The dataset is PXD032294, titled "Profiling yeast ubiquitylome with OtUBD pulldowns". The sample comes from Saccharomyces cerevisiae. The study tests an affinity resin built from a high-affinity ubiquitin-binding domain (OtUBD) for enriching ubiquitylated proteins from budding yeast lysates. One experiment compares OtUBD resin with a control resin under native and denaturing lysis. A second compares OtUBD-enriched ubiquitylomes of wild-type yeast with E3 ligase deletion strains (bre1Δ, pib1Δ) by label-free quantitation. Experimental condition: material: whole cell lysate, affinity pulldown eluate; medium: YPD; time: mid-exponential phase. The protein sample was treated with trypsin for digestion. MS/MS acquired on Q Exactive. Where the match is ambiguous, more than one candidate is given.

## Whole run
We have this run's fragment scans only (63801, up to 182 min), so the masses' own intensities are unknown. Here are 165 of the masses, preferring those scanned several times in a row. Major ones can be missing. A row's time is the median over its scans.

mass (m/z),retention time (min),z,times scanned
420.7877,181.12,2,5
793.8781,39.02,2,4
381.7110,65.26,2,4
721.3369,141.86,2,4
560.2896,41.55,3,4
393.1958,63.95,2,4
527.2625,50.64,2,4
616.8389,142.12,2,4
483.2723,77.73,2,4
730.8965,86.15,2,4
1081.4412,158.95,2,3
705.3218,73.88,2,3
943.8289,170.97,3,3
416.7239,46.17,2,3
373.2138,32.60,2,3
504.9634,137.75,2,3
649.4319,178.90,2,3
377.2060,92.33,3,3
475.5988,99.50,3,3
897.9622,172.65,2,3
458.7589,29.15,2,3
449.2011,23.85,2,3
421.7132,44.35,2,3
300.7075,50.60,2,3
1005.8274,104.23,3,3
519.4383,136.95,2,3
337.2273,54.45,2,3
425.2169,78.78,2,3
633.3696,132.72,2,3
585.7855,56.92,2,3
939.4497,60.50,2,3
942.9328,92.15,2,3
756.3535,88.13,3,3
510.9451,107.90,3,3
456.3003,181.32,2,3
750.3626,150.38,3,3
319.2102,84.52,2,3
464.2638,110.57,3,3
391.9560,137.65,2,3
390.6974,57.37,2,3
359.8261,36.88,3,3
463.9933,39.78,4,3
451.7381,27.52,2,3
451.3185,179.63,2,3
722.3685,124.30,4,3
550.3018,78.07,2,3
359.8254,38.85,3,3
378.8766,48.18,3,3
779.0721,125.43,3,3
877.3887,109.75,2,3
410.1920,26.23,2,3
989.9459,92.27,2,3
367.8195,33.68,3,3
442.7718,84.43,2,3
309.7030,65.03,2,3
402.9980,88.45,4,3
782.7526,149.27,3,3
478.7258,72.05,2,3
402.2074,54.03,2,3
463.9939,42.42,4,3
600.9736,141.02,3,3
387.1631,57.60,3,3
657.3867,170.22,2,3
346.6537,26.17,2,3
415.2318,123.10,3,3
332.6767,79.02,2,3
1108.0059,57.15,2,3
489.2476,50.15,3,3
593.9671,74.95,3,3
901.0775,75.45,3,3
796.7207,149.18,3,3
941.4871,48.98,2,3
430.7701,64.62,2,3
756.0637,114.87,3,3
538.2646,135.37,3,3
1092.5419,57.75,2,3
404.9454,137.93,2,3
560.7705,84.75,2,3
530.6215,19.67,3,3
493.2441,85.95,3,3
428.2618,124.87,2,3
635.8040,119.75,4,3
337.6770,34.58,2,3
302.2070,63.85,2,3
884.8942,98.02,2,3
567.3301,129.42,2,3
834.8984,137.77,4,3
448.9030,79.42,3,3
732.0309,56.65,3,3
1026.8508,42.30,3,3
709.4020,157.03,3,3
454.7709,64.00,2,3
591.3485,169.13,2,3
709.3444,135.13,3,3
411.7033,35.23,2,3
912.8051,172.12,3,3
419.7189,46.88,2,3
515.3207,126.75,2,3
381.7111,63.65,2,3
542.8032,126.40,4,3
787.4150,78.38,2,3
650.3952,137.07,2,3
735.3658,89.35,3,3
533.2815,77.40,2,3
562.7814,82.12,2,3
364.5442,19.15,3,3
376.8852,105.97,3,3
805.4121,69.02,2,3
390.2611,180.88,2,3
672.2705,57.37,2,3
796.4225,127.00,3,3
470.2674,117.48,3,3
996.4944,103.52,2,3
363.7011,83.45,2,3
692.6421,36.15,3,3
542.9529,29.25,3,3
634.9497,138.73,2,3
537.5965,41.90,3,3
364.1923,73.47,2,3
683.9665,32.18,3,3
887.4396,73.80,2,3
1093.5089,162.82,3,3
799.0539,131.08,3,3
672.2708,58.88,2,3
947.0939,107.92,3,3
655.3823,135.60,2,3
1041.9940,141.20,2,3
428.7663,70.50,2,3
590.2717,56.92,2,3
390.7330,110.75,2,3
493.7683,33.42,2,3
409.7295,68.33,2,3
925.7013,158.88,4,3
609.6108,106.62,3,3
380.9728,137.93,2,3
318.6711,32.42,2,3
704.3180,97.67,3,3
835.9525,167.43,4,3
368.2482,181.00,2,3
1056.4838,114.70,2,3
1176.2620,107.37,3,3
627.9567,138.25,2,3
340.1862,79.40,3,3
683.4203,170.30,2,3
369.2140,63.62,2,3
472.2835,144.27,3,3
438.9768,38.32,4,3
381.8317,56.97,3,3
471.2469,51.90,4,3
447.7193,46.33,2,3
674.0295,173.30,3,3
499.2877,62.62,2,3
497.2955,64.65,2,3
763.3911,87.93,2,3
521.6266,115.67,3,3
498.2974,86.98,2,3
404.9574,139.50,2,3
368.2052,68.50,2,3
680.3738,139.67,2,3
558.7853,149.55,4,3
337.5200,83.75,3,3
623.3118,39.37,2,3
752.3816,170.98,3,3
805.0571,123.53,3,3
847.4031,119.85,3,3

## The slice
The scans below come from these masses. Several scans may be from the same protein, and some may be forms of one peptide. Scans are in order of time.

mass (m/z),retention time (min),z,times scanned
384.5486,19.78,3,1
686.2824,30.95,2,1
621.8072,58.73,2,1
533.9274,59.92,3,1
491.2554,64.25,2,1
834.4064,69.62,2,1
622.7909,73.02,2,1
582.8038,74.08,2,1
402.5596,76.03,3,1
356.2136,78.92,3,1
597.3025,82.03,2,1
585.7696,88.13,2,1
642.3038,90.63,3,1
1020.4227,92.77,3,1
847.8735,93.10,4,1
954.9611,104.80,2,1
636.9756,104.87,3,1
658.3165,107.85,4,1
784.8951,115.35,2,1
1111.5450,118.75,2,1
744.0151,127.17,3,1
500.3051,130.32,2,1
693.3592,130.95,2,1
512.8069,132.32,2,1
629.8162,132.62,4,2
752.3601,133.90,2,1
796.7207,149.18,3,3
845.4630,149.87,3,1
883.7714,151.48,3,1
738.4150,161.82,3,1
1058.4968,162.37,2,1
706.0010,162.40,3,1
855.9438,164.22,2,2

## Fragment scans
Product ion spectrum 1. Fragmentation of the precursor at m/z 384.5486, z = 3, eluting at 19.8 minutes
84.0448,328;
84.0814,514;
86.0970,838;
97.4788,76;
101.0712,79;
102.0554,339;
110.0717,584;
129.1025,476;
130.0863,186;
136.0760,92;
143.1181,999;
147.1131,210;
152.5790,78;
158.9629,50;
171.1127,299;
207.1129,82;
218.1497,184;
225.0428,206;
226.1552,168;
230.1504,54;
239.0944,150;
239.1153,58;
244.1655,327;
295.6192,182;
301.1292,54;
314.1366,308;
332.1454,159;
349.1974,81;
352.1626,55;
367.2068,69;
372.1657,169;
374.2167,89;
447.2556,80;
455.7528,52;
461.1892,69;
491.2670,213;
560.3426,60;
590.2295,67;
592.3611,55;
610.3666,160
Annotated peaks: 147.1131 = y(1) +K, 244.1655 = y(2) +P, 610.3666 = y(5) +HTK, 374.2167 = y(6)(2+) +H, 455.7528 = y(7)(2+) +Y, 491.2670 = y(8)(2+) +A, 171.1127 = b(2) +GL, 129.1025 = y(1)-H2O, 130.0863 = y(1)-NH3, 226.1552 = y(2)-H2O, 592.3611 = y(5)-H2O, 143.1181 = a(2), 230.1504 = int. TK, 239.1153 = int. HT, 301.1292 = int. YH, 349.1974 = int. HTK-H2O, 367.2068 = int. HTK, 372.1657 = int. AYH, 84.0814 = Imm-K-NH3, 86.0970 = Imm-L/I, 110.0717 = Imm-H, 136.0760 = Imm-Y
Likeliest peptide: GLAYHHTKPK
Probability correct: 0.99
Likely also present: HGHEELTQAK (3+, m/z 383.86): 218.1497 = y(2), 332.1454 = b(3), 447.2556 = y(4), 461.1892 = b(4), 560.3426 = y(5), 590.2295 = b(5)

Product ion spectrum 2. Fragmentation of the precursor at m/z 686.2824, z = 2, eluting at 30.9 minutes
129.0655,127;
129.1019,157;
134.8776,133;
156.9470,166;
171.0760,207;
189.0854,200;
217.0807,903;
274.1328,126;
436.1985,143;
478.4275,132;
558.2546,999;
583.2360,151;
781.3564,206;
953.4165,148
Annotated peaks: 436.1985 = y(4), 583.2360 = y(5) +M[Oxidation], 953.4165 = y(9), 217.0807 = b(2) +TD, 129.1019 = y(1)-H2O, 189.0854 = a(2)
Likeliest peptide: TDSDGDVVM[Oxidation]SDSK
Probability correct: 0.90

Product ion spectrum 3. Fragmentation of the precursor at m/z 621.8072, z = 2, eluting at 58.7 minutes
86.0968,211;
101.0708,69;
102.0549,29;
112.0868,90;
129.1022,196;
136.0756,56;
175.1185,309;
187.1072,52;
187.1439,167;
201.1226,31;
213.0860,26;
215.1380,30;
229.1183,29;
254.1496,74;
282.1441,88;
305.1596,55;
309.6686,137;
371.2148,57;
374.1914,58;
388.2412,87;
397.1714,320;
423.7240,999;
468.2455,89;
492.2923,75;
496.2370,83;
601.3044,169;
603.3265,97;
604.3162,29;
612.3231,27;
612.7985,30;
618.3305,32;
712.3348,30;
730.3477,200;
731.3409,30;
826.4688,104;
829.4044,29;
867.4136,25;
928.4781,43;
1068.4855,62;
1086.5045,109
Annotated peaks: 175.1185 = y(1) +R, 388.2412 = y(3) +GR, 618.3305 = y(5) +TE, 309.6686 = y(5)(2+), 374.1914 = y(6)(2+) +E, 423.7240 = y(7)(2+) +V, 282.1441 = b(3) +[Gln->pyro-Glu]-QGI, 397.1714 = b(4) +D, 496.2370 = b(5) +V, 1068.4855 = b(10), 371.2148 = y(3)-NH3, 601.3044 = y(5)-NH3, 730.3477 = y(6)-NH3, 254.1496 = a(3), 468.2455 = a(5), 612.7985 = precursor-H2O(2+), 201.1226 = int. ID-CO, 229.1183 = int. ID, 86.0968 = Imm-L/I, 101.0708 = Imm-Q, 102.0549 = Imm-E, 112.0868 = Imm-R-NH3
Likeliest peptide: [Gln->pyro-Glu]-QGIDVETEGRR
Probability correct: 0.99

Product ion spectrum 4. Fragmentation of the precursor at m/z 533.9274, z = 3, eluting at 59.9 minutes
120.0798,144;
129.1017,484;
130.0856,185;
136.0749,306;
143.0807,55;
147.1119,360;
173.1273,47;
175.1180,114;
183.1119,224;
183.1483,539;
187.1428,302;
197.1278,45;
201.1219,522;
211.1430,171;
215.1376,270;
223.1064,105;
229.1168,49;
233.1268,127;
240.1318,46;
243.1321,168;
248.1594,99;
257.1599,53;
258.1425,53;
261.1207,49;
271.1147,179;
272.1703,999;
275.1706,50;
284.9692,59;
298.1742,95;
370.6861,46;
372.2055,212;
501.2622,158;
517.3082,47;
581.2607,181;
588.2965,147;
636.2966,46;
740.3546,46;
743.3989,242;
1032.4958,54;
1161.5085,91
Annotated peaks: 147.1119 = y(1) +K, 275.1706 = y(2) +Q, 501.2622 = y(4) +PE, 588.2965 = y(5) +S, 1161.5085 = y(10), 581.2607 = y(10)(2+), 229.1168 = b(2) +EV, 129.1017 = y(1)-H2O, 130.0856 = y(1)-NH3, 257.1599 = y(2)-H2O, 258.1425 = y(2)-NH3, 201.1219 = a(2), 298.1742 = a(3), 136.0749 = Imm-Y
Likeliest peptide: EVPISYDAHSPEQK
Probability correct: 0.90

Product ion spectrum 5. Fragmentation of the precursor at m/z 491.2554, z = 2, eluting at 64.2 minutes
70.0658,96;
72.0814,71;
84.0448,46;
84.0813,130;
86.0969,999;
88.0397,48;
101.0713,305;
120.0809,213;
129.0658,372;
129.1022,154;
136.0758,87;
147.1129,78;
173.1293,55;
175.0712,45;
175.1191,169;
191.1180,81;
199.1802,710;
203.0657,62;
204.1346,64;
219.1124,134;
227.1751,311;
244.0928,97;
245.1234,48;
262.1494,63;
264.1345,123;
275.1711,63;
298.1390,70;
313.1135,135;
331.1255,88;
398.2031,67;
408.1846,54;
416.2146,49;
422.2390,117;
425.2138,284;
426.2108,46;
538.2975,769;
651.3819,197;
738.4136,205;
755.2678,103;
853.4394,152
Annotated peaks: 175.1191 = y(1) +R, 262.1494 = y(2) +S, 425.2138 = y(3) +Y, 538.2975 = y(4) +I, 651.3819 = y(5) +I, 738.4136 = y(6) +S, 853.4394 = y(7) +D, 129.0658 = b(2) +GA, 244.0928 = b(3) +D, 331.1255 = b(4) +S, 245.1234 = y(2)-NH3, 408.1846 = y(3)-NH3, 313.1135 = b(4)-H2O, 101.0713 = a(2), 175.0712 = int. DS-CO, 199.1802 = int. II-CO, 203.0657 = int. DS, 227.1751 = int. II, 86.0969 = Imm-L/I, 88.0397 = Imm-D, 136.0758 = Imm-Y
Likeliest peptide: GADSIIYSR
Probability correct: 0.99

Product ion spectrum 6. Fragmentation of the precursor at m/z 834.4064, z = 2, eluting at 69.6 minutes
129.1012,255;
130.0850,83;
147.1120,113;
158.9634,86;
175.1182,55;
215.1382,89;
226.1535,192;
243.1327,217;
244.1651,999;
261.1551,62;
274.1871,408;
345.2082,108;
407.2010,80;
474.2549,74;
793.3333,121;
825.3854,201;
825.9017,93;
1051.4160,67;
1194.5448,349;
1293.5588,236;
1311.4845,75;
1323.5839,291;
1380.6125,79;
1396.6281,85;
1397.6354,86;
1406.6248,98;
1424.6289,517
Annotated peaks: 147.1120 = y(1) +K, 244.1651 = y(2) +P, 345.2082 = y(3) +T, 474.2549 = y(4) +E, 407.2010 = b(3) +YSR, 1194.5448 = b(10), 1323.5839 = b(11) +E, 1424.6289 = b(12) +T, 129.1012 = y(1)-H2O, 130.0850 = y(1)-NH3, 226.1535 = y(2)-H2O, 1406.6248 = b(12)-H2O, 825.3854 = precursor-H2O(2+), 825.9017 = precursor-NH3(2+)
Likeliest peptide: YSRPQVSFNDETPK
Probability correct: 0.90

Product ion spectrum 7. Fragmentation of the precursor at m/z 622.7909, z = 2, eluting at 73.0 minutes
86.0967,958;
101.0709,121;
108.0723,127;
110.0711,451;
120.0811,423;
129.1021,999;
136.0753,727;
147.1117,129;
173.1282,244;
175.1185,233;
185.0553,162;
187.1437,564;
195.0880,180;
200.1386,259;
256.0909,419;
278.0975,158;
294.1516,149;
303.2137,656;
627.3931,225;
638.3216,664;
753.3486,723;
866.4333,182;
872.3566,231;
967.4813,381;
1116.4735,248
Annotated peaks: 175.1185 = y(1) +R, 638.3216 = y(6), 753.3486 = y(7) +N[Deamidated], 866.4333 = y(8) +I, 967.4813 = y(9) +T, 1116.4735 = y(10) +C[Methylthio], 278.0975 = b(2) +KC[Methylthio], 86.0967 = Imm-L/I, 136.0753 = Imm-Y
Likeliest peptide: KC[Methylthio]TIN[Deamidated]GVSYGR
Probability correct: 0.99

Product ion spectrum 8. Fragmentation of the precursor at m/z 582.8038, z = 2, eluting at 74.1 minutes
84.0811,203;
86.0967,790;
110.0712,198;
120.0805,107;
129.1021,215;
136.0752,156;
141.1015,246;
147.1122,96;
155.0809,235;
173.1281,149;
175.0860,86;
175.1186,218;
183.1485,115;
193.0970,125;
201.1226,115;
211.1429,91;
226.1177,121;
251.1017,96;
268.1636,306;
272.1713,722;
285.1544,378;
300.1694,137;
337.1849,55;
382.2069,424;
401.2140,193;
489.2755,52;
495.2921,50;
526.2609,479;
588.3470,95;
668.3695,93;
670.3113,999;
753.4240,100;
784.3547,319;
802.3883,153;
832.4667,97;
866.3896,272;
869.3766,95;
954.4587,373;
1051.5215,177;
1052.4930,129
Annotated peaks: 175.1186 = y(1) +R, 272.1713 = y(2) +P, 401.2140 = y(3) +E, 670.3113 = y(6) +PGD, 784.3547 = y(7) +N, 954.4587 = y(9) +GL, 1051.5215 = y(10) +P, 526.2609 = y(10)(2+), 211.1429 = b(2) +IP, 268.1636 = b(3) +G, 495.2921 = b(5) +LN, 183.1485 = a(2), 155.0809 = int. PG, 285.1544 = int. GLN, 382.2069 = int. PGLN, 86.0967 = Imm-L/I
Likeliest peptide: IPGLNPGDEPR
Probability correct: 0.99

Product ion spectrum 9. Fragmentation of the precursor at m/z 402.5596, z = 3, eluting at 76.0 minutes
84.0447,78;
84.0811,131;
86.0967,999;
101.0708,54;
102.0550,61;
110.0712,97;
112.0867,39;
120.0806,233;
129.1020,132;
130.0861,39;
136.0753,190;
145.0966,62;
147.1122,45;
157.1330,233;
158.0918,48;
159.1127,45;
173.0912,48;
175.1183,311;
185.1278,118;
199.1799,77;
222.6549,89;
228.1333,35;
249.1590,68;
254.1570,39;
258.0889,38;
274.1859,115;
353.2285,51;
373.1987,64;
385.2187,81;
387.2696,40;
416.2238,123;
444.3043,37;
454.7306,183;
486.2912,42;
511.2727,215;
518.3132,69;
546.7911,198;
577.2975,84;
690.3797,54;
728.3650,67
Annotated peaks: 175.1183 = y(1) +R, 444.3043 = y(3) +IR, 222.6549 = y(3)(2+), 373.1987 = y(6)(2+) +GED, 454.7306 = y(7)(2+) +Y, 511.2727 = y(8)(2+) +L, 546.7911 = y(9)(2+) +A, 185.1278 = b(2) +LA, 158.0918 = y(1)-NH3, 728.3650 = y(6)-NH3, 157.1330 = a(2), 385.2187 = int. DIR, 84.0447 = Imm-E-H2O, 86.0967 = Imm-L/I, 102.0550 = Imm-E, 112.0867 = Imm-R-NH3, 136.0753 = Imm-Y
Likeliest peptide: LALYGEDIRR
Probability correct: 0.99

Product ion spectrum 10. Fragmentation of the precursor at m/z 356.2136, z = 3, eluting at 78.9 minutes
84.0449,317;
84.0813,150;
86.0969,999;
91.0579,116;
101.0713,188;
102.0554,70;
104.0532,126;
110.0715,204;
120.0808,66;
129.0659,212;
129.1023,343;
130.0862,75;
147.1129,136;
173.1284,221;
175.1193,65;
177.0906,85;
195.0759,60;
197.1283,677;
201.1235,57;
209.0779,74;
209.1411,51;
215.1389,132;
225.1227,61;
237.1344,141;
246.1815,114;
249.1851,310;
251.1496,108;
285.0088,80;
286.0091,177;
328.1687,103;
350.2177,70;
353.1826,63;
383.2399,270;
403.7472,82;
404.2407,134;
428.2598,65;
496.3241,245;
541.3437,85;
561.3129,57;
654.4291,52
Annotated peaks: 147.1129 = y(1) +K, 246.1815 = y(2) +V, 383.2399 = y(3) +H, 496.3241 = y(4) +I, 129.1023 = y(1)-H2O, 130.0862 = y(1)-NH3, 403.7472 = y(7)-H2O(2+), 404.2407 = y(7)-NH3(2+), 225.1227 = b(2)-H2O, 353.1826 = b(3)-H2O, 102.0554 = a(1), 215.1389 = a(2), 350.2177 = int. IHV, 84.0449 = Imm-E-H2O, 84.0813 = Imm-K-NH3, 86.0969 = Imm-L/I, 101.0713 = Imm-Q, 110.0715 = Imm-H
Likeliest peptide: EIQSLIHVK
Probability correct: 0.99

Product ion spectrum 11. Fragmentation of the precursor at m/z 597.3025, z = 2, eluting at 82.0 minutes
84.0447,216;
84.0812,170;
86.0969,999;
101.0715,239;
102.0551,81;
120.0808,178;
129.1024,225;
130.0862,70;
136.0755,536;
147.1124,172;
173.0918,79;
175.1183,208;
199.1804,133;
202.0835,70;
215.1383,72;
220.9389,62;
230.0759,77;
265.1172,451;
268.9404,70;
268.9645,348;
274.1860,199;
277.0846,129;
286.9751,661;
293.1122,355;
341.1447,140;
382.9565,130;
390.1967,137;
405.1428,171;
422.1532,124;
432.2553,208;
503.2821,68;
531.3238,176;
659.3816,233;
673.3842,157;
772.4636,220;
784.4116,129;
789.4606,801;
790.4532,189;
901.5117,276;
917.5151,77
Annotated peaks: 175.1183 = y(1) +R, 432.2553 = y(4) +VGT, 789.4606 = y(7) +PFL, 917.5151 = y(8) +Q, 277.0846 = b(2) +M[Oxidation]E, 405.1428 = b(3) +Q, 341.1447 = b(3)-CH4SO, 84.0447 = Imm-E-H2O, 86.0969 = Imm-L/I, 101.0715 = Imm-Q, 102.0551 = Imm-E, 120.0808 = Imm-F
Likeliest peptide: M[Oxidation]EQPFLVGTR
Probability correct: 0.90

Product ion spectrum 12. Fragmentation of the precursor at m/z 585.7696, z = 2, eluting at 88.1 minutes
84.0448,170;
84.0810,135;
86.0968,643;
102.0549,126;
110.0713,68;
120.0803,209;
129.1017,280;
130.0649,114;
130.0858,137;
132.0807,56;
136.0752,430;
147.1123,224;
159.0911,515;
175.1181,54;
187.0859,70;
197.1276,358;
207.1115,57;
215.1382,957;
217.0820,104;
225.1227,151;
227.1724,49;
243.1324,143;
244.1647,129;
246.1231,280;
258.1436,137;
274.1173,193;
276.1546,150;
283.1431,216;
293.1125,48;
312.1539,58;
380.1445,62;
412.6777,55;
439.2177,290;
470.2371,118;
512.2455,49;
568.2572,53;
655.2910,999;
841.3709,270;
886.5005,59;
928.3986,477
Annotated peaks: 147.1123 = y(1) +K, 276.1546 = y(2) +E, 439.2177 = y(3) +Y, 568.2572 = y(4) +E, 655.2910 = y(5) +S, 841.3709 = y(6) +W, 928.3986 = y(7) +S, 243.1324 = b(2) +EL, 129.1017 = y(1)-H2O, 130.0858 = y(1)-NH3, 258.1436 = y(2)-H2O, 412.6777 = y(6)-NH3(2+), 512.2455 = y(8)-H2O(2+), 225.1227 = b(2)-H2O, 312.1539 = b(3)-H2O, 102.0549 = a(1), 215.1382 = a(2), 217.0820 = int. SE, 246.1231 = int. SW-CO, 274.1173 = int. SW, 293.1125 = int. EY, 380.1445 = int. SEY, 84.0448 = Imm-E-H2O, 84.0810 = Imm-K-NH3, 86.0968 = Imm-L/I, 136.0752 = Imm-Y, 159.0911 = Imm-W
Likeliest peptide: ELSWSEYEK
Probability correct: 0.99

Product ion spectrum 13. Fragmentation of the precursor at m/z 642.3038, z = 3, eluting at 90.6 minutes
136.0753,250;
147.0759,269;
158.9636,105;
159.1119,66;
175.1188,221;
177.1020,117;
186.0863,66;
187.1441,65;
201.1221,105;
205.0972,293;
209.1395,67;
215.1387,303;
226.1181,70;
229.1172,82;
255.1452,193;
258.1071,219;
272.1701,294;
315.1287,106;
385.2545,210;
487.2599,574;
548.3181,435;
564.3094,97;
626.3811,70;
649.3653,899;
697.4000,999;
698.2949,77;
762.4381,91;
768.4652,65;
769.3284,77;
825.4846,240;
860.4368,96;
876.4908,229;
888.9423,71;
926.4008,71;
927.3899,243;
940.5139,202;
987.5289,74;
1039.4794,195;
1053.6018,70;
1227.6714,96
Annotated peaks: 175.1188 = y(1) +R, 272.1701 = y(2) +P, 385.2545 = y(3) +I, 548.3181 = y(4) +Y, 649.3653 = y(5) +T, 876.4908 = y(7) +NL, 229.1172 = b(2) +ID, 255.1452 = y(2)-NH3, 987.5289 = y(8)-NH3, 201.1221 = a(2), 136.0753 = Imm-Y
Likeliest peptide: IDTDNM[Oxidation]SGAQNLTYIPR
Probability correct: 0.90

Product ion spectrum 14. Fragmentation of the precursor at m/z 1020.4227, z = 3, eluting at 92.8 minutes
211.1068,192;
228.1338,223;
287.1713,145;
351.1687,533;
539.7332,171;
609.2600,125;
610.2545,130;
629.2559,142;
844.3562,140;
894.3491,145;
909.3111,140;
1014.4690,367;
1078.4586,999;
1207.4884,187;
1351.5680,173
Annotated peaks: 351.1687 = y(3) +GM[Oxidation]K, 629.2559 = y(5) +YD, 844.3562 = y(7) +TN, 1078.4586 = y(9) +PH, 539.7332 = y(9)(2+), 1207.4884 = y(10) +E, 1351.5680 = y(12) +SG, 228.1338 = b(2) +LN, 287.1713 = y(3)-CH4SO, 211.1068 = b(2)-NH3
Likeliest peptide: LNN[Deamidated]GSGTFDDVELDNDSGEPHTNYDGM[Oxidation]K via the M+1 peak
Probability correct: 0.75
Runners-up: LNNGSGTFDDVELDN[Deamidated]DSGEPHTNYDGM[Oxidation]K via the M+1 peak - 0.10

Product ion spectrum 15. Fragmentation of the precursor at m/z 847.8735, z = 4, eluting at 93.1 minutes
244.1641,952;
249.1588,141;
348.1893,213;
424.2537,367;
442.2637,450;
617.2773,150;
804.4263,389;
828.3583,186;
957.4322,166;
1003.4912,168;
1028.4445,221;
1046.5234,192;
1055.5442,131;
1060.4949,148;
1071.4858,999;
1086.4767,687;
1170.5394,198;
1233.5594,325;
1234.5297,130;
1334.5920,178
Annotated peaks: 244.1641 = y(2) +PK, 442.2637 = y(4) +PT, 804.4263 = y(7) +SFQ, 1170.5394 = y(10) +DNH, 957.4322 = b(7), 1086.4767 = b(8) +E, 1233.5594 = b(9) +F, 617.2773 = b(9)(2+), 1334.5920 = b(10) +T, 424.2537 = y(4)-H2O
Likeliest peptide: NK[GG]REDAEEFTFNDDTEYDNHSFQPTPK
Probability correct: 0.40

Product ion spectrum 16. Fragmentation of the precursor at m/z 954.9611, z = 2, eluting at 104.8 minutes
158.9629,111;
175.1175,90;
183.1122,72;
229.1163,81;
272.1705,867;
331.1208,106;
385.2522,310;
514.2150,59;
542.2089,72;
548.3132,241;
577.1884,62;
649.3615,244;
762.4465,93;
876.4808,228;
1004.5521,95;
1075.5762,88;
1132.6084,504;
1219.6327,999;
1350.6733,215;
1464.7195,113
Against scan 13, the neutral mass is about 15.98 Da lighter. Recurring here: that scan's b(2), y(1), y(2), y(3), y(4), y(5) and y(7).
Annotated peaks: 175.1175 = y(1) +R, 272.1705 = y(2) +P, 385.2522 = y(3) +I, 548.3132 = y(4) +Y, 649.3615 = y(5) +T, 762.4465 = y(6) +L, 876.4808 = y(7) +N, 1004.5521 = y(8) +Q, 1075.5762 = y(9) +A, 1132.6084 = y(10) +G, 1219.6327 = y(11) +S, 1350.6733 = y(12) +M, 1464.7195 = y(13) +N, 229.1163 = b(2) +ID, 542.2089 = b(5)-NH3, 331.1208 = int. TDN
Likeliest peptide: IDTDNMSGAQNLTYIPR
Probability correct: 0.99

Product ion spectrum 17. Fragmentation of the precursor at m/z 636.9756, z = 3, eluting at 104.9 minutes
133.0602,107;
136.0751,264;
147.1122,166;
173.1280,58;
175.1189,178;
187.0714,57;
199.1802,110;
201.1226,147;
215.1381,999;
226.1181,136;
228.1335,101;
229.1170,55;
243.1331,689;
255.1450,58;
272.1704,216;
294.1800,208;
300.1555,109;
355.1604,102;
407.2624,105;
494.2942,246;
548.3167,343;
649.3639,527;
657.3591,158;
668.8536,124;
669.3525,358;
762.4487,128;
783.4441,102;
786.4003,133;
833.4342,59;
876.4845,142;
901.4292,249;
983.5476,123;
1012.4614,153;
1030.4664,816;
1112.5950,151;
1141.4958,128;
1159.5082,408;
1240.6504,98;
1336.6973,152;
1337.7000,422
The same neutral mass as scan 16, in a different charge state and at about the same time. The peaks in common include that scan's b(2), y(1), y(2), y(4), y(5), y(6) and y(7).
Annotated peaks: 175.1189 = y(1) +R, 272.1704 = y(2) +P, 548.3167 = y(4) +YI, 649.3639 = y(5) +T, 762.4487 = y(6) +L, 876.4845 = y(7) +N, 229.1170 = b(2) +ID, 255.1450 = y(2)-NH3, 201.1226 = a(2), 136.0751 = Imm-Y
Likeliest peptide: IDTDNMSGAQNLTYIPR
Probability correct: 0.90

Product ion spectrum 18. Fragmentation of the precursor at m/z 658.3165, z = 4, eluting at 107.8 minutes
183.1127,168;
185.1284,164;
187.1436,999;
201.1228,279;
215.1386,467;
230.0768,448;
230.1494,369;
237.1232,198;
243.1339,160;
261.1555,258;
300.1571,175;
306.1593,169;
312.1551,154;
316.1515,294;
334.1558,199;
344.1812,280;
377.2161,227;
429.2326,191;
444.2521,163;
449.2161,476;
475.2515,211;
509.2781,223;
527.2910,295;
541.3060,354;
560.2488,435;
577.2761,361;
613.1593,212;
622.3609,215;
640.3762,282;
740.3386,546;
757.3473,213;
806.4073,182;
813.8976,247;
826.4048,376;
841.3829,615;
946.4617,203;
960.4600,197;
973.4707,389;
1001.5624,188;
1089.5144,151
Annotated peaks: 449.2161 = y(4), 577.2761 = y(5) +Q, 740.3386 = y(6) +Y, 841.3829 = y(7) +T, 230.1494 = b(2) +TK, 377.2161 = b(3) +F, 757.3473 = b(13)(2+), 813.8976 = b(14)(2+) +L, 560.2488 = y(5)-NH3
Likeliest peptide: TKFWIESEGPHSNLYTYQGNMK
Probability correct: 0.90

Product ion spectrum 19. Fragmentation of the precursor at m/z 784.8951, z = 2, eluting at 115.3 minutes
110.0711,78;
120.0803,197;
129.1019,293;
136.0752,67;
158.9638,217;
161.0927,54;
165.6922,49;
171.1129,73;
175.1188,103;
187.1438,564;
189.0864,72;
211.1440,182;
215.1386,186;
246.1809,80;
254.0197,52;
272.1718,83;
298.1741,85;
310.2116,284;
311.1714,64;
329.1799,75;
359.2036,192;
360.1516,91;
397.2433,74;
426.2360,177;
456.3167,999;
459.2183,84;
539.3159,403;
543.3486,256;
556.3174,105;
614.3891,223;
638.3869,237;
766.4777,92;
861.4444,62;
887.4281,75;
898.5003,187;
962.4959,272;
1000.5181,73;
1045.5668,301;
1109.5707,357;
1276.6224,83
Annotated peaks: 175.1188 = y(1) +R, 359.2036 = y(3) +PS, 861.4444 = y(7), 962.4959 = y(8) +T, 1109.5707 = y(9) +F, 189.0864 = b(2) +TS, 360.1516 = b(4) +GN, 459.2183 = b(5) +V, 898.5003 = y(8)-CH4SO, 1045.5668 = y(9)-CH4SO, 161.0927 = a(2), 298.1741 = int. LPS, 120.0803 = Imm-F
Likeliest peptide: TSGNVFTLEM[Oxidation]LPSR via the M+1 peak
Probability correct: 0.99

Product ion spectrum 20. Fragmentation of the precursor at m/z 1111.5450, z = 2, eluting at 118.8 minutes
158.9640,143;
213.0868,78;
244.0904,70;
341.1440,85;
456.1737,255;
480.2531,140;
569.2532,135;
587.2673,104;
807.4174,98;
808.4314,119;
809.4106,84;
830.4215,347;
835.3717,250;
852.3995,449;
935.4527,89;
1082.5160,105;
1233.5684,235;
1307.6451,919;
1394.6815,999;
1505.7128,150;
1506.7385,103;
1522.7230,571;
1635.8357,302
Annotated peaks: 480.2531 = y(4), 807.4174 = y(7) +QAQ, 935.4527 = y(8) +Q, 1307.6451 = y(11) +PQF, 1394.6815 = y(12) +S, 1522.7230 = y(13) +Q, 1635.8357 = y(14) +L, 587.2673 = b(5), 1505.7128 = y(13)-NH3, 809.4106 = y(14)-H2O(2+), 213.0868 = b(2)-H2O, 341.1440 = b(3)-H2O, 456.1737 = b(4)-H2O, 569.2532 = b(5)-H2O, 244.0904 = int. QD
Likeliest peptide: ETQDLLQSPQFQQAQTFGR
Probability correct: 0.90

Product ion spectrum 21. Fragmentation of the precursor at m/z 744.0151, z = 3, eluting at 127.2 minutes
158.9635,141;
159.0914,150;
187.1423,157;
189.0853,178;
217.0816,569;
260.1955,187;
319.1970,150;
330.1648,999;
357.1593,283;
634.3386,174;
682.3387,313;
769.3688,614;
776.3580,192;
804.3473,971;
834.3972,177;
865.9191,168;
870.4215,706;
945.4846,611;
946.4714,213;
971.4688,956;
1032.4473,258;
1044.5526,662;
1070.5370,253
Annotated peaks: 319.1970 = y(3) +TAK, 682.3387 = y(6) +AEY, 769.3688 = y(7) +S, 870.4215 = y(8) +T, 971.4688 = y(9) +T, 1070.5370 = y(10) +V, 804.3473 = b(7), 1032.4473 = b(9) +PM, 776.3580 = a(7), 189.0853 = int. TS, 357.1593 = int. PMQ
Likeliest peptide: FC[Methylthio]SHLGLPMQVTTSAEYTAK
Probability correct: 0.90

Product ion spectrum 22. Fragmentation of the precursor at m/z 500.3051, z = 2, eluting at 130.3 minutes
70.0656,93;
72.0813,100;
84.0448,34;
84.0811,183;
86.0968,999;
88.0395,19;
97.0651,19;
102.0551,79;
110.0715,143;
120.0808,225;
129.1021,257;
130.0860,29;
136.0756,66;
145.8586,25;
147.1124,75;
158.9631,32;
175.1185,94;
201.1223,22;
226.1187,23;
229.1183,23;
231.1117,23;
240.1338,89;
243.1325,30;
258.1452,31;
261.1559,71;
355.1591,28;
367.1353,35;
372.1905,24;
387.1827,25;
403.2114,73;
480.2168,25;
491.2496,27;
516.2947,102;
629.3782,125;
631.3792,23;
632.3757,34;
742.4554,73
Annotated peaks: 175.1185 = y(1) +R, 403.2114 = y(3) +PM, 516.2947 = y(4) +L, 629.3782 = y(5) +I, 742.4554 = y(6) +L, 258.1452 = b(3) +GSL, 240.1338 = b(3)-H2O, 201.1223 = int. SL, 70.0656 = Imm-P, 86.0968 = Imm-L/I
Likeliest peptide: GSLLILPMR
Probability correct: 0.99

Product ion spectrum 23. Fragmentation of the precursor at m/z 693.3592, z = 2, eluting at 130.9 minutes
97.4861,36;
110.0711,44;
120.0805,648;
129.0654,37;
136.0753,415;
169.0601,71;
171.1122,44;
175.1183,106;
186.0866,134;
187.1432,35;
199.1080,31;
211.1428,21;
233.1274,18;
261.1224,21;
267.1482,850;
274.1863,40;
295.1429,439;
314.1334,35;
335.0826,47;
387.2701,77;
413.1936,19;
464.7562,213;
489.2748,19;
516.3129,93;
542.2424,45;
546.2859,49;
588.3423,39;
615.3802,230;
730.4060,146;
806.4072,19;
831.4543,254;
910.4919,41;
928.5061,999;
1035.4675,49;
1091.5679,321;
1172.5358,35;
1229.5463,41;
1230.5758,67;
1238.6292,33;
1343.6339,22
Annotated peaks: 175.1183 = y(1) +R, 274.1863 = y(2) +V, 387.2701 = y(3) +I, 516.3129 = y(4) +E, 615.3802 = y(5) +V, 730.4060 = y(6) +D, 831.4543 = y(7) +T, 928.5061 = y(8) +P, 464.7562 = y(8)(2+), 1091.5679 = y(9) +Y, 546.2859 = y(9)(2+), 1238.6292 = y(10) +F, 295.1429 = b(2) +FF, 910.4919 = y(8)-H2O, 267.1482 = a(2), 171.1122 = int. PT-CO, 199.1080 = int. PT, 233.1274 = int. YP-CO, 261.1224 = int. YP, 314.1334 = int. PTD, 542.2424 = int. PTDVE, 120.0805 = Imm-F, 136.0753 = Imm-Y
Likeliest peptide: FFYPTDVEIVR
Probability correct: 0.99

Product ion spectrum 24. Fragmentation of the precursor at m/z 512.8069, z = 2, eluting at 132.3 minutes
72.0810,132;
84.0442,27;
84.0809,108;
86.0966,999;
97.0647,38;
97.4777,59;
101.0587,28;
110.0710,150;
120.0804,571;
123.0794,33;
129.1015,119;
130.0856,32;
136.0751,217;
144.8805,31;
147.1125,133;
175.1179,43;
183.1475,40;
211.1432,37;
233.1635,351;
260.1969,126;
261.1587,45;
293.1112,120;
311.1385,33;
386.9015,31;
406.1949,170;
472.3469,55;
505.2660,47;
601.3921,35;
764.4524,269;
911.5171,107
Annotated peaks: 147.1125 = y(1) +K, 260.1969 = y(2) +L, 472.3469 = y(4) +IV, 601.3921 = y(5) +E, 764.4524 = y(6) +Y, 911.5171 = y(7) +F, 261.1587 = b(2) +LF, 129.1015 = y(1)-H2O, 130.0856 = y(1)-NH3, 233.1635 = a(2), 293.1112 = int. YE, 311.1385 = int. FY, 406.1949 = int. YEI, 505.2660 = int. YEIV, 72.0810 = Imm-V, 84.0442 = Imm-E-H2O, 84.0809 = Imm-K-NH3, 86.0966 = Imm-L/I, 120.0804 = Imm-F, 136.0751 = Imm-Y
Likeliest peptide: LFYEIVLK
Probability correct: 0.99

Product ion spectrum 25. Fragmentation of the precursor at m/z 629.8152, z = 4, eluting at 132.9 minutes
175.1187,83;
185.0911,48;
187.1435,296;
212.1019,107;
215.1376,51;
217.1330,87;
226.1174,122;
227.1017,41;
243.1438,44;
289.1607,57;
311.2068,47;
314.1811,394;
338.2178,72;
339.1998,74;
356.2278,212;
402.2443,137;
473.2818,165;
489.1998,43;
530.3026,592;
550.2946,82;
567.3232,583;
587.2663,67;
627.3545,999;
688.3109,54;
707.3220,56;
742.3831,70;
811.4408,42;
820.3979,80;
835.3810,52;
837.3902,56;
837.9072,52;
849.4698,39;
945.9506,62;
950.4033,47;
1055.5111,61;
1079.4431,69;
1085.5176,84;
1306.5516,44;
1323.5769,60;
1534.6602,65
Annotated peaks: 175.1187 = y(1) +R, 289.1607 = y(2) +N, 402.2443 = y(3) +I, 473.2818 = y(4) +A, 530.3026 = y(5) +G, 627.3545 = y(6) +P, 314.1811 = y(6)(2+), 742.3831 = y(7) +D, 1085.5176 = y(10) +DDI, 243.1438 = b(2) +KN, 356.2278 = b(3) +I, 567.3232 = b(5) +PN, 811.4408 = b(7) +PF, 1055.5111 = b(9) +ED, 226.1174 = b(2)-NH3, 338.2178 = b(3)-H2O, 339.1998 = b(3)-NH3, 550.2946 = b(5)-NH3, 212.1019 = int. PN, 489.1998 = int. PFED
Likeliest peptide: KNIPNPFEDFTKDDIDPGAINR
Probability correct: 0.99

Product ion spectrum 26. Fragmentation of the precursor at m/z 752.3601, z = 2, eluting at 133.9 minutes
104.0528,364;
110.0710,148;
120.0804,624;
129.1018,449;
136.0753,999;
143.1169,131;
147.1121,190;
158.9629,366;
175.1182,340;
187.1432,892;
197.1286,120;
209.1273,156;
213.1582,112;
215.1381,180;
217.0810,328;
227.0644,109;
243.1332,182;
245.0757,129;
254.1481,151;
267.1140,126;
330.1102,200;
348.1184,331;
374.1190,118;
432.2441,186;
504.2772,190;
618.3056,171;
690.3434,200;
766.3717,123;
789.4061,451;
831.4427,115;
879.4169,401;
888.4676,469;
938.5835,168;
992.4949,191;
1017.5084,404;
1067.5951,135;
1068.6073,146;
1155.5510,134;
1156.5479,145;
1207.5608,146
Annotated peaks: 175.1182 = y(1) +R, 504.2772 = y(4) +SIE, 690.3434 = y(6) +AD, 789.4061 = y(7) +V, 888.4676 = y(8) +V, 1017.5084 = y(9) +E, 245.0757 = b(2) +ED, 374.1190 = b(3) +E, 227.0644 = b(2)-H2O, 217.0810 = a(2)
Likeliest peptide: EDELEVVADSIER
Probability correct: 0.99

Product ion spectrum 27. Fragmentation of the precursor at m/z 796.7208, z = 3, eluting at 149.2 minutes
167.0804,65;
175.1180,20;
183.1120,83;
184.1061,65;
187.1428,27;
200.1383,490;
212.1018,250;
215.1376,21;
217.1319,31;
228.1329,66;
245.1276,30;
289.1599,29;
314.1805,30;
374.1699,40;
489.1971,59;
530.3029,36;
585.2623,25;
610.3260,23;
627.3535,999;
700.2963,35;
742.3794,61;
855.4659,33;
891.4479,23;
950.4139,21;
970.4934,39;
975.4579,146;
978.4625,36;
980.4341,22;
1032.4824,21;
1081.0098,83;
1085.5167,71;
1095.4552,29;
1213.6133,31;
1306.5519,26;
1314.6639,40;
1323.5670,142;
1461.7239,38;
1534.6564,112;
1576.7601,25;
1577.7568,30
Compared with scan 25, the neutral mass is about 128.09 Da lighter. Recurring here: that scan's y(1), y(2), y(5), y(6), y(6)(2+), y(7) and y(10). Shifted by that mass: that scan's b(3) to 228.1329 (b(2) here).
Annotated peaks: 175.1180 = y(1) +R, 289.1599 = y(2) +N, 530.3029 = y(5) +GAI, 627.3535 = y(6) +P, 314.1805 = y(6)(2+), 742.3794 = y(7) +D, 855.4659 = y(8) +I, 970.4934 = y(9) +D, 1085.5167 = y(10) +D, 1213.6133 = y(11) +K, 1314.6639 = y(12) +T, 1461.7239 = y(13) +F, 1576.7601 = y(14) +D, 975.4579 = y(17)(2+) +PFE, 1032.4824 = y(18)(2+) +N, 1081.0098 = y(19)(2+) +P, 228.1329 = b(2) +NI, 610.3260 = y(6)-NH3, 200.1383 = a(2), 184.1061 = int. PN-CO, 212.1018 = int. PN, 217.1319 = int. PF-CO, 245.1276 = int. PF, 374.1699 = int. PFE, 489.1971 = int. PFED, 585.2623 = int. PNPFE, 1577.7568 = y(14) isotope
Likeliest peptide: NIPNPFEDFTKDDIDPGAINR
Probability correct: 0.99

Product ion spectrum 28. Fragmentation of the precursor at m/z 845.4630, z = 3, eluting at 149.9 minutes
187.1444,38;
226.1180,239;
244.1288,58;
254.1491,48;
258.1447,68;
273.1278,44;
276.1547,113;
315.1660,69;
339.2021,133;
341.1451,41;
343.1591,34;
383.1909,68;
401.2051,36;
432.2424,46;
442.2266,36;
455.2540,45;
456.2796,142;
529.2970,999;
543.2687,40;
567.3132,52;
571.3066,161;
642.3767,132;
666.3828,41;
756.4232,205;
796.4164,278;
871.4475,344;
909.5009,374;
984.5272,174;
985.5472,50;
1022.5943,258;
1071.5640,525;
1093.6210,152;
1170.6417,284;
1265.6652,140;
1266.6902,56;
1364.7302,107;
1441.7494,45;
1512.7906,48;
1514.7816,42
Annotated peaks: 276.1547 = y(2) +EK, 432.2424 = y(4) +GV, 529.2970 = y(5) +P, 642.3767 = y(6) +L, 756.4232 = y(7) +N, 871.4475 = y(8) +D, 984.5272 = y(9) +L, 1071.5640 = y(10) +S, 1170.6417 = y(11) +V, 1441.7494 = y(14) +N[Deamidated]GV, 1512.7906 = y(15) +A, 244.1288 = b(2) +DK, 456.2796 = b(4) +LV, 571.3066 = b(5) +D, 796.4164 = b(7) +PQ, 909.5009 = b(8) +L, 455.2540 = b(8)(2+), 1022.5943 = b(9) +I, 1093.6210 = b(10) +A, 1265.6652 = b(12) +N[Deamidated]G, 1364.7302 = b(13) +V, 258.1447 = y(2)-H2O, 226.1180 = b(2)-H2O, 339.2021 = b(3)-H2O, 254.1491 = int. PGV, 341.1451 = int. DPQ, 343.1591 = int. LDN, 383.1909 = int. PGVE
Likeliest peptide: DKLVDPQLIAN[Deamidated]GVVSLDNLPGVEK
Probability correct: 0.95

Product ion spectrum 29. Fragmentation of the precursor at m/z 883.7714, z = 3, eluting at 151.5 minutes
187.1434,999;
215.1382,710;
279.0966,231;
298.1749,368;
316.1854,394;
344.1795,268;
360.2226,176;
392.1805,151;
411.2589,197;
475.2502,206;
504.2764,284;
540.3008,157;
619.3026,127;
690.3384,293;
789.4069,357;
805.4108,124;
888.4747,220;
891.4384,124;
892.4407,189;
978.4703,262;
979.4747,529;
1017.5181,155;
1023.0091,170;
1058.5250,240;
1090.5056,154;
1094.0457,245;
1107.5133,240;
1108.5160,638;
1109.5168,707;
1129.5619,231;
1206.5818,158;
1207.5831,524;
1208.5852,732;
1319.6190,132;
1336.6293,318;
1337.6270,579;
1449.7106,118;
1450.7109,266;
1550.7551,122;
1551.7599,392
Compared with scan 26, this peptide measures about 1145.59 Da heavier. Shared peaks include that scan's y(4), y(6), y(7), y(8) and y(9).
Annotated peaks: 504.2764 = y(4), 619.3026 = y(5) +D, 690.3384 = y(6) +A, 789.4069 = y(7) +V, 888.4747 = y(8) +V, 1017.5181 = y(9) +E, 1023.0091 = y(18)(2+), 1058.5250 = y(19)(2+) +A, 1094.0457 = y(20)(2+) +A, 1129.5619 = y(21)(2+) +A, 279.0966 = b(2) +YD, 392.1805 = b(3) +I, 805.4108 = b(8), 1108.5160 = b(21)-NH3(2+)
Likeliest peptide: YDIAAASLANREDELEVVADSIER
Probability correct: 0.99

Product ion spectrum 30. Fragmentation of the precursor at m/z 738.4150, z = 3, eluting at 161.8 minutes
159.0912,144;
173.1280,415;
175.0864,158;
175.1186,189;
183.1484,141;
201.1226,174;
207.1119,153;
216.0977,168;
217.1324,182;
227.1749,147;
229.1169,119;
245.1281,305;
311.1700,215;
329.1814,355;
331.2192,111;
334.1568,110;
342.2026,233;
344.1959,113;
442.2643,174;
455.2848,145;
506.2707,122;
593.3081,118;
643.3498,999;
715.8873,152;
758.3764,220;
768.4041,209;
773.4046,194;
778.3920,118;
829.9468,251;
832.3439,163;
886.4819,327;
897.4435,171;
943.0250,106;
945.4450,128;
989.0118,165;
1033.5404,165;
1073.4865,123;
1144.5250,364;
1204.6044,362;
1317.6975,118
Annotated peaks: 175.1186 = y(1) +R, 643.3498 = y(6), 758.3764 = y(7) +D, 886.4819 = y(8) +K, 1033.5404 = y(9) +F, 1204.6044 = y(11) +GN, 1317.6975 = y(12) +L, 715.8873 = y(13)(2+) +L, 773.4046 = y(14)(2+) +D, 829.9468 = y(15)(2+) +I, 943.0250 = y(17)(2+) +LL, 201.1226 = b(2) +IS, 329.1814 = b(3) +Q, 442.2643 = b(4) +L, 311.1700 = b(3)-H2O, 173.1280 = a(2), 216.0977 = int. SQ, 227.1749 = int. LL, 229.1169 = int. ID, 342.2026 = int. LID, 455.2848 = int. LLID
Likeliest peptide: ISQLLIDLLGNFKDPNSGIR
Probability correct: 0.99

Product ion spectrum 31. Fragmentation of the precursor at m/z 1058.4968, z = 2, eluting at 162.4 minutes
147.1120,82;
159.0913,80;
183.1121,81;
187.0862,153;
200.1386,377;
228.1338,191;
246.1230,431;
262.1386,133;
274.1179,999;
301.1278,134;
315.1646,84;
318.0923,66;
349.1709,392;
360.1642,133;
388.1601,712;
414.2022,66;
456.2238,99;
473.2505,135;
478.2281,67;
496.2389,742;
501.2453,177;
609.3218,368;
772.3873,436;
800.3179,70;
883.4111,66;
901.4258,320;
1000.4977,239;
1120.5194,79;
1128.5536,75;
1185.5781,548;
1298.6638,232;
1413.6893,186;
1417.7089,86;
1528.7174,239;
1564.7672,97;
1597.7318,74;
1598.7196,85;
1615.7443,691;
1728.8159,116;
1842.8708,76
Annotated peaks: 147.1120 = y(1) +K, 262.1386 = y(2) +D, 349.1709 = y(3) +S, 496.2389 = y(4) +F, 609.3218 = y(5) +I, 772.3873 = y(6) +Y, 901.4258 = y(7) +E, 1000.4977 = y(8) +V, 1128.5536 = y(9) +Q, 1185.5781 = y(10) +G, 1298.6638 = y(11) +L, 1413.6893 = y(12) +D, 1528.7174 = y(13) +D, 1615.7443 = y(14) +S, 1728.8159 = y(15) +I, 1842.8708 = y(16) +N, 274.1179 = b(2) +SW, 388.1601 = b(3) +N, 501.2453 = b(4) +I, 478.2281 = y(4)-H2O, 883.4111 = y(7)-H2O, 1597.7318 = y(14)-H2O, 1598.7196 = y(14)-NH3, 800.3179 = b(7)-H2O, 246.1230 = a(2), 360.1642 = a(3), 473.2505 = a(4), 200.1386 = int. NI-CO, 228.1338 = int. NI, 301.1278 = int. WN, 315.1646 = int. NIS, 318.0923 = int. SDD, 159.0913 = Imm-W
Likeliest peptide: SWNISDDLGQVEYIFSDK
Probability correct: 0.99

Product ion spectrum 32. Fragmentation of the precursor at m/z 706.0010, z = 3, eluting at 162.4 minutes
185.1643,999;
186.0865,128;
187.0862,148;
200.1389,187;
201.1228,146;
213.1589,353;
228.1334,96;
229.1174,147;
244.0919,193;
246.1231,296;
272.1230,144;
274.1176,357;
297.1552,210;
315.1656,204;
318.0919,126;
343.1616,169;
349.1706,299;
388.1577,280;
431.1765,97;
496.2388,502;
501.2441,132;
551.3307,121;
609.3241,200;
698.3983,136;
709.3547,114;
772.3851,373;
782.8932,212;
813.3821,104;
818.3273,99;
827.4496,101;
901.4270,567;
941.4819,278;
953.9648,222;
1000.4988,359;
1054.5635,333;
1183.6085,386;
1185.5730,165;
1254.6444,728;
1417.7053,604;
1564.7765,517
The same neutral mass as scan 31, in a different charge state and at about the same time. The peaks in common include that scan's b(4), y(3), y(4), y(5), y(6), y(7), y(8) and y(10).
Annotated peaks: 349.1706 = y(3) +SDK, 496.2388 = y(4) +F, 609.3241 = y(5) +I, 772.3851 = y(6) +Y, 901.4270 = y(7) +E, 1000.4988 = y(8) +V, 1185.5730 = y(10) +GQ, 274.1176 = b(2) +SW, 388.1577 = b(3) +N, 501.2441 = b(4) +I, 818.3273 = b(7) +SDD, 246.1231 = a(2), 297.1552 = int. NIS-H2O, 315.1656 = int. NIS, 318.0919 = int. SDD, 431.1765 = int. ISDD
Likeliest peptide: SWNISDDLGQVEYIFSDK
Probability correct: 0.99

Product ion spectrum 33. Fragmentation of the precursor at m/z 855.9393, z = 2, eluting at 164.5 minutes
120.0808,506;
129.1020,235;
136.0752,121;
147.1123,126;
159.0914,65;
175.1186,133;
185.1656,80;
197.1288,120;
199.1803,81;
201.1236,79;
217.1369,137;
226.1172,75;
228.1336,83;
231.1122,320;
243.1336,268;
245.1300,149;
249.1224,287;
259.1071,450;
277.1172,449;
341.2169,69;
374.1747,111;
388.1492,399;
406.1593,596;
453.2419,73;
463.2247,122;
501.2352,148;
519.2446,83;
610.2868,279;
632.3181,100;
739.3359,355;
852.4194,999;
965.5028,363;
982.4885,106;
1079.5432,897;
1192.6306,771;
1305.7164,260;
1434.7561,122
Annotated peaks: 175.1186 = y(1) +R, 463.2247 = y(4) +NSS, 610.2868 = y(5) +F, 739.3359 = y(6) +E, 852.4194 = y(7) +L, 965.5028 = y(8) +I, 1079.5432 = y(9) +N, 1192.6306 = y(10) +L, 1305.7164 = y(11) +I, 1434.7561 = y(12) +E, 277.1172 = b(2) +EF, 406.1593 = b(3) +E, 519.2446 = b(4) +I, 259.1071 = b(2)-H2O, 388.1492 = b(3)-H2O, 501.2352 = b(4)-H2O, 249.1224 = a(2), 228.1336 = int. LN, 243.1336 = int. EI, 341.2169 = int. ILN, 120.0808 = Imm-F
Likeliest peptide: EFEILNILEFNSSR
Probability correct: 0.99

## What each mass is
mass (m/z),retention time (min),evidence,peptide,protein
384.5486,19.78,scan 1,GLAYHHTKPK,SNU56
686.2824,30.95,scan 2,TDSDGDVVM[Oxidation]SDSK,TRA1
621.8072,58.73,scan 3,[Gln->pyro-Glu]-QGIDVETEGRR,DNF1
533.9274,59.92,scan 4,EVPISYDAHSPEQK,TRA1
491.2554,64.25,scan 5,GADSIIYSR,DNF1
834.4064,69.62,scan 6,YSRPQVSFNDETPK,DNF1
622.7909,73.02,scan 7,KC[Methylthio]TIN[Deamidated]GVSYGR,DNF1 (or a close relative)
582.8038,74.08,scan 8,IPGLNPGDEPR,DNF1
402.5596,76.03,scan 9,LALYGEDIRR,DNF1
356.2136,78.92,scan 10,EIQSLIHVK,SUA7
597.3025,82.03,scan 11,M[Oxidation]EQPFLVGTR,TRA1
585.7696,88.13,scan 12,ELSWSEYEK,DNF1
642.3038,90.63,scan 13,IDTDNM[Oxidation]SGAQNLTYIPR,SUA7
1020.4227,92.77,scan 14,LNN[Deamidated]GSGTFDDVELDNDSGEPHTNYDGM[Oxidation]K via the M+1 peak (uncertain),DNF1
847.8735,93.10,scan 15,NK[GG]REDAEEFTFNDDTEYDNHSFQPTPK (only a guess),"DNF1, if the peptide is right"
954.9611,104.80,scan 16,IDTDNMSGAQNLTYIPR,SUA7
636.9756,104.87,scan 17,IDTDNMSGAQNLTYIPR,SUA7
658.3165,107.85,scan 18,TKFWIESEGPHSNLYTYQGNMK,DNF1
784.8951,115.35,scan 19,TSGNVFTLEM[Oxidation]LPSR via the M+1 peak,TRA1
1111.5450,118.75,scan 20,ETQDLLQSPQFQQAQTFGR,DNF1
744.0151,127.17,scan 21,FC[Methylthio]SHLGLPMQVTTSAEYTAK,SUA7
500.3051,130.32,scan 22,GSLLILPMR,SNU56
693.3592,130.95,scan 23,FFYPTDVEIVR,DNF1
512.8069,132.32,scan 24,LFYEIVLK,TRA1
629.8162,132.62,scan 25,KNIPNPFEDFTKDDIDPGAINR,DNF1
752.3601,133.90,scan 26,EDELEVVADSIER,DNF1
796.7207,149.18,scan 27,NIPNPFEDFTKDDIDPGAINR,DNF1
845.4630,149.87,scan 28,DKLVDPQLIAN[Deamidated]GVVSLDNLPGVEK,SUA7
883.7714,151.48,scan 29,YDIAAASLANREDELEVVADSIER,DNF1
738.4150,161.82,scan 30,ISQLLIDLLGNFKDPNSGIR,LAA1
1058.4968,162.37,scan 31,SWNISDDLGQVEYIFSDK,DNF1
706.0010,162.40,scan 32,SWNISDDLGQVEYIFSDK,DNF1
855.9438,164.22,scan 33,EFEILNILEFNSSR,DNF1

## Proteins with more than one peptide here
- Scans 1 and 22: 2 peptides of 56 kDa U1 small nuclear ribonucleoprotein component (SNU56, Q03782). These scans cover residues 7-16 and 67-75 of its 492 residues.
- Scans 2, 4, 11, 19 and 24: 5 peptides of SAGA complex/NuA4 acetyltransferase complex subunit TRA1 (TRA1, P38811). These scans cover residues 61-74, 2053-2065, 2393-2400, 2416-2425 and 3577-3590 of its 3744 residues.
- Scans 3, 5, 6, 7, 8, 9, 12, 14, 18, 20, 23, 25, 26, 27, 29, 31, 32 and 33: 17 peptides of Phospholipid-transporting ATPase DNF1 (DNF1, P32660). These scans cover residues 47-60, 88-115, 142-163, 465-486, 651-668, 681-691, 704-714, 833-846, 855-865, 872-880, 917-925, 930-953, 1079-1088, 1402-1412 and 1499-1517 of its 1571 residues. 1 of the peptides could also come from a close relative. Scan 15 may belong here too.
- Scans 10, 13, 16, 17, 21 and 28: 4 peptides of Transcription initiation factor IIB (SUA7, P29055). These scans cover residues 191-199, 225-261 and 321-344 of its 345 residues.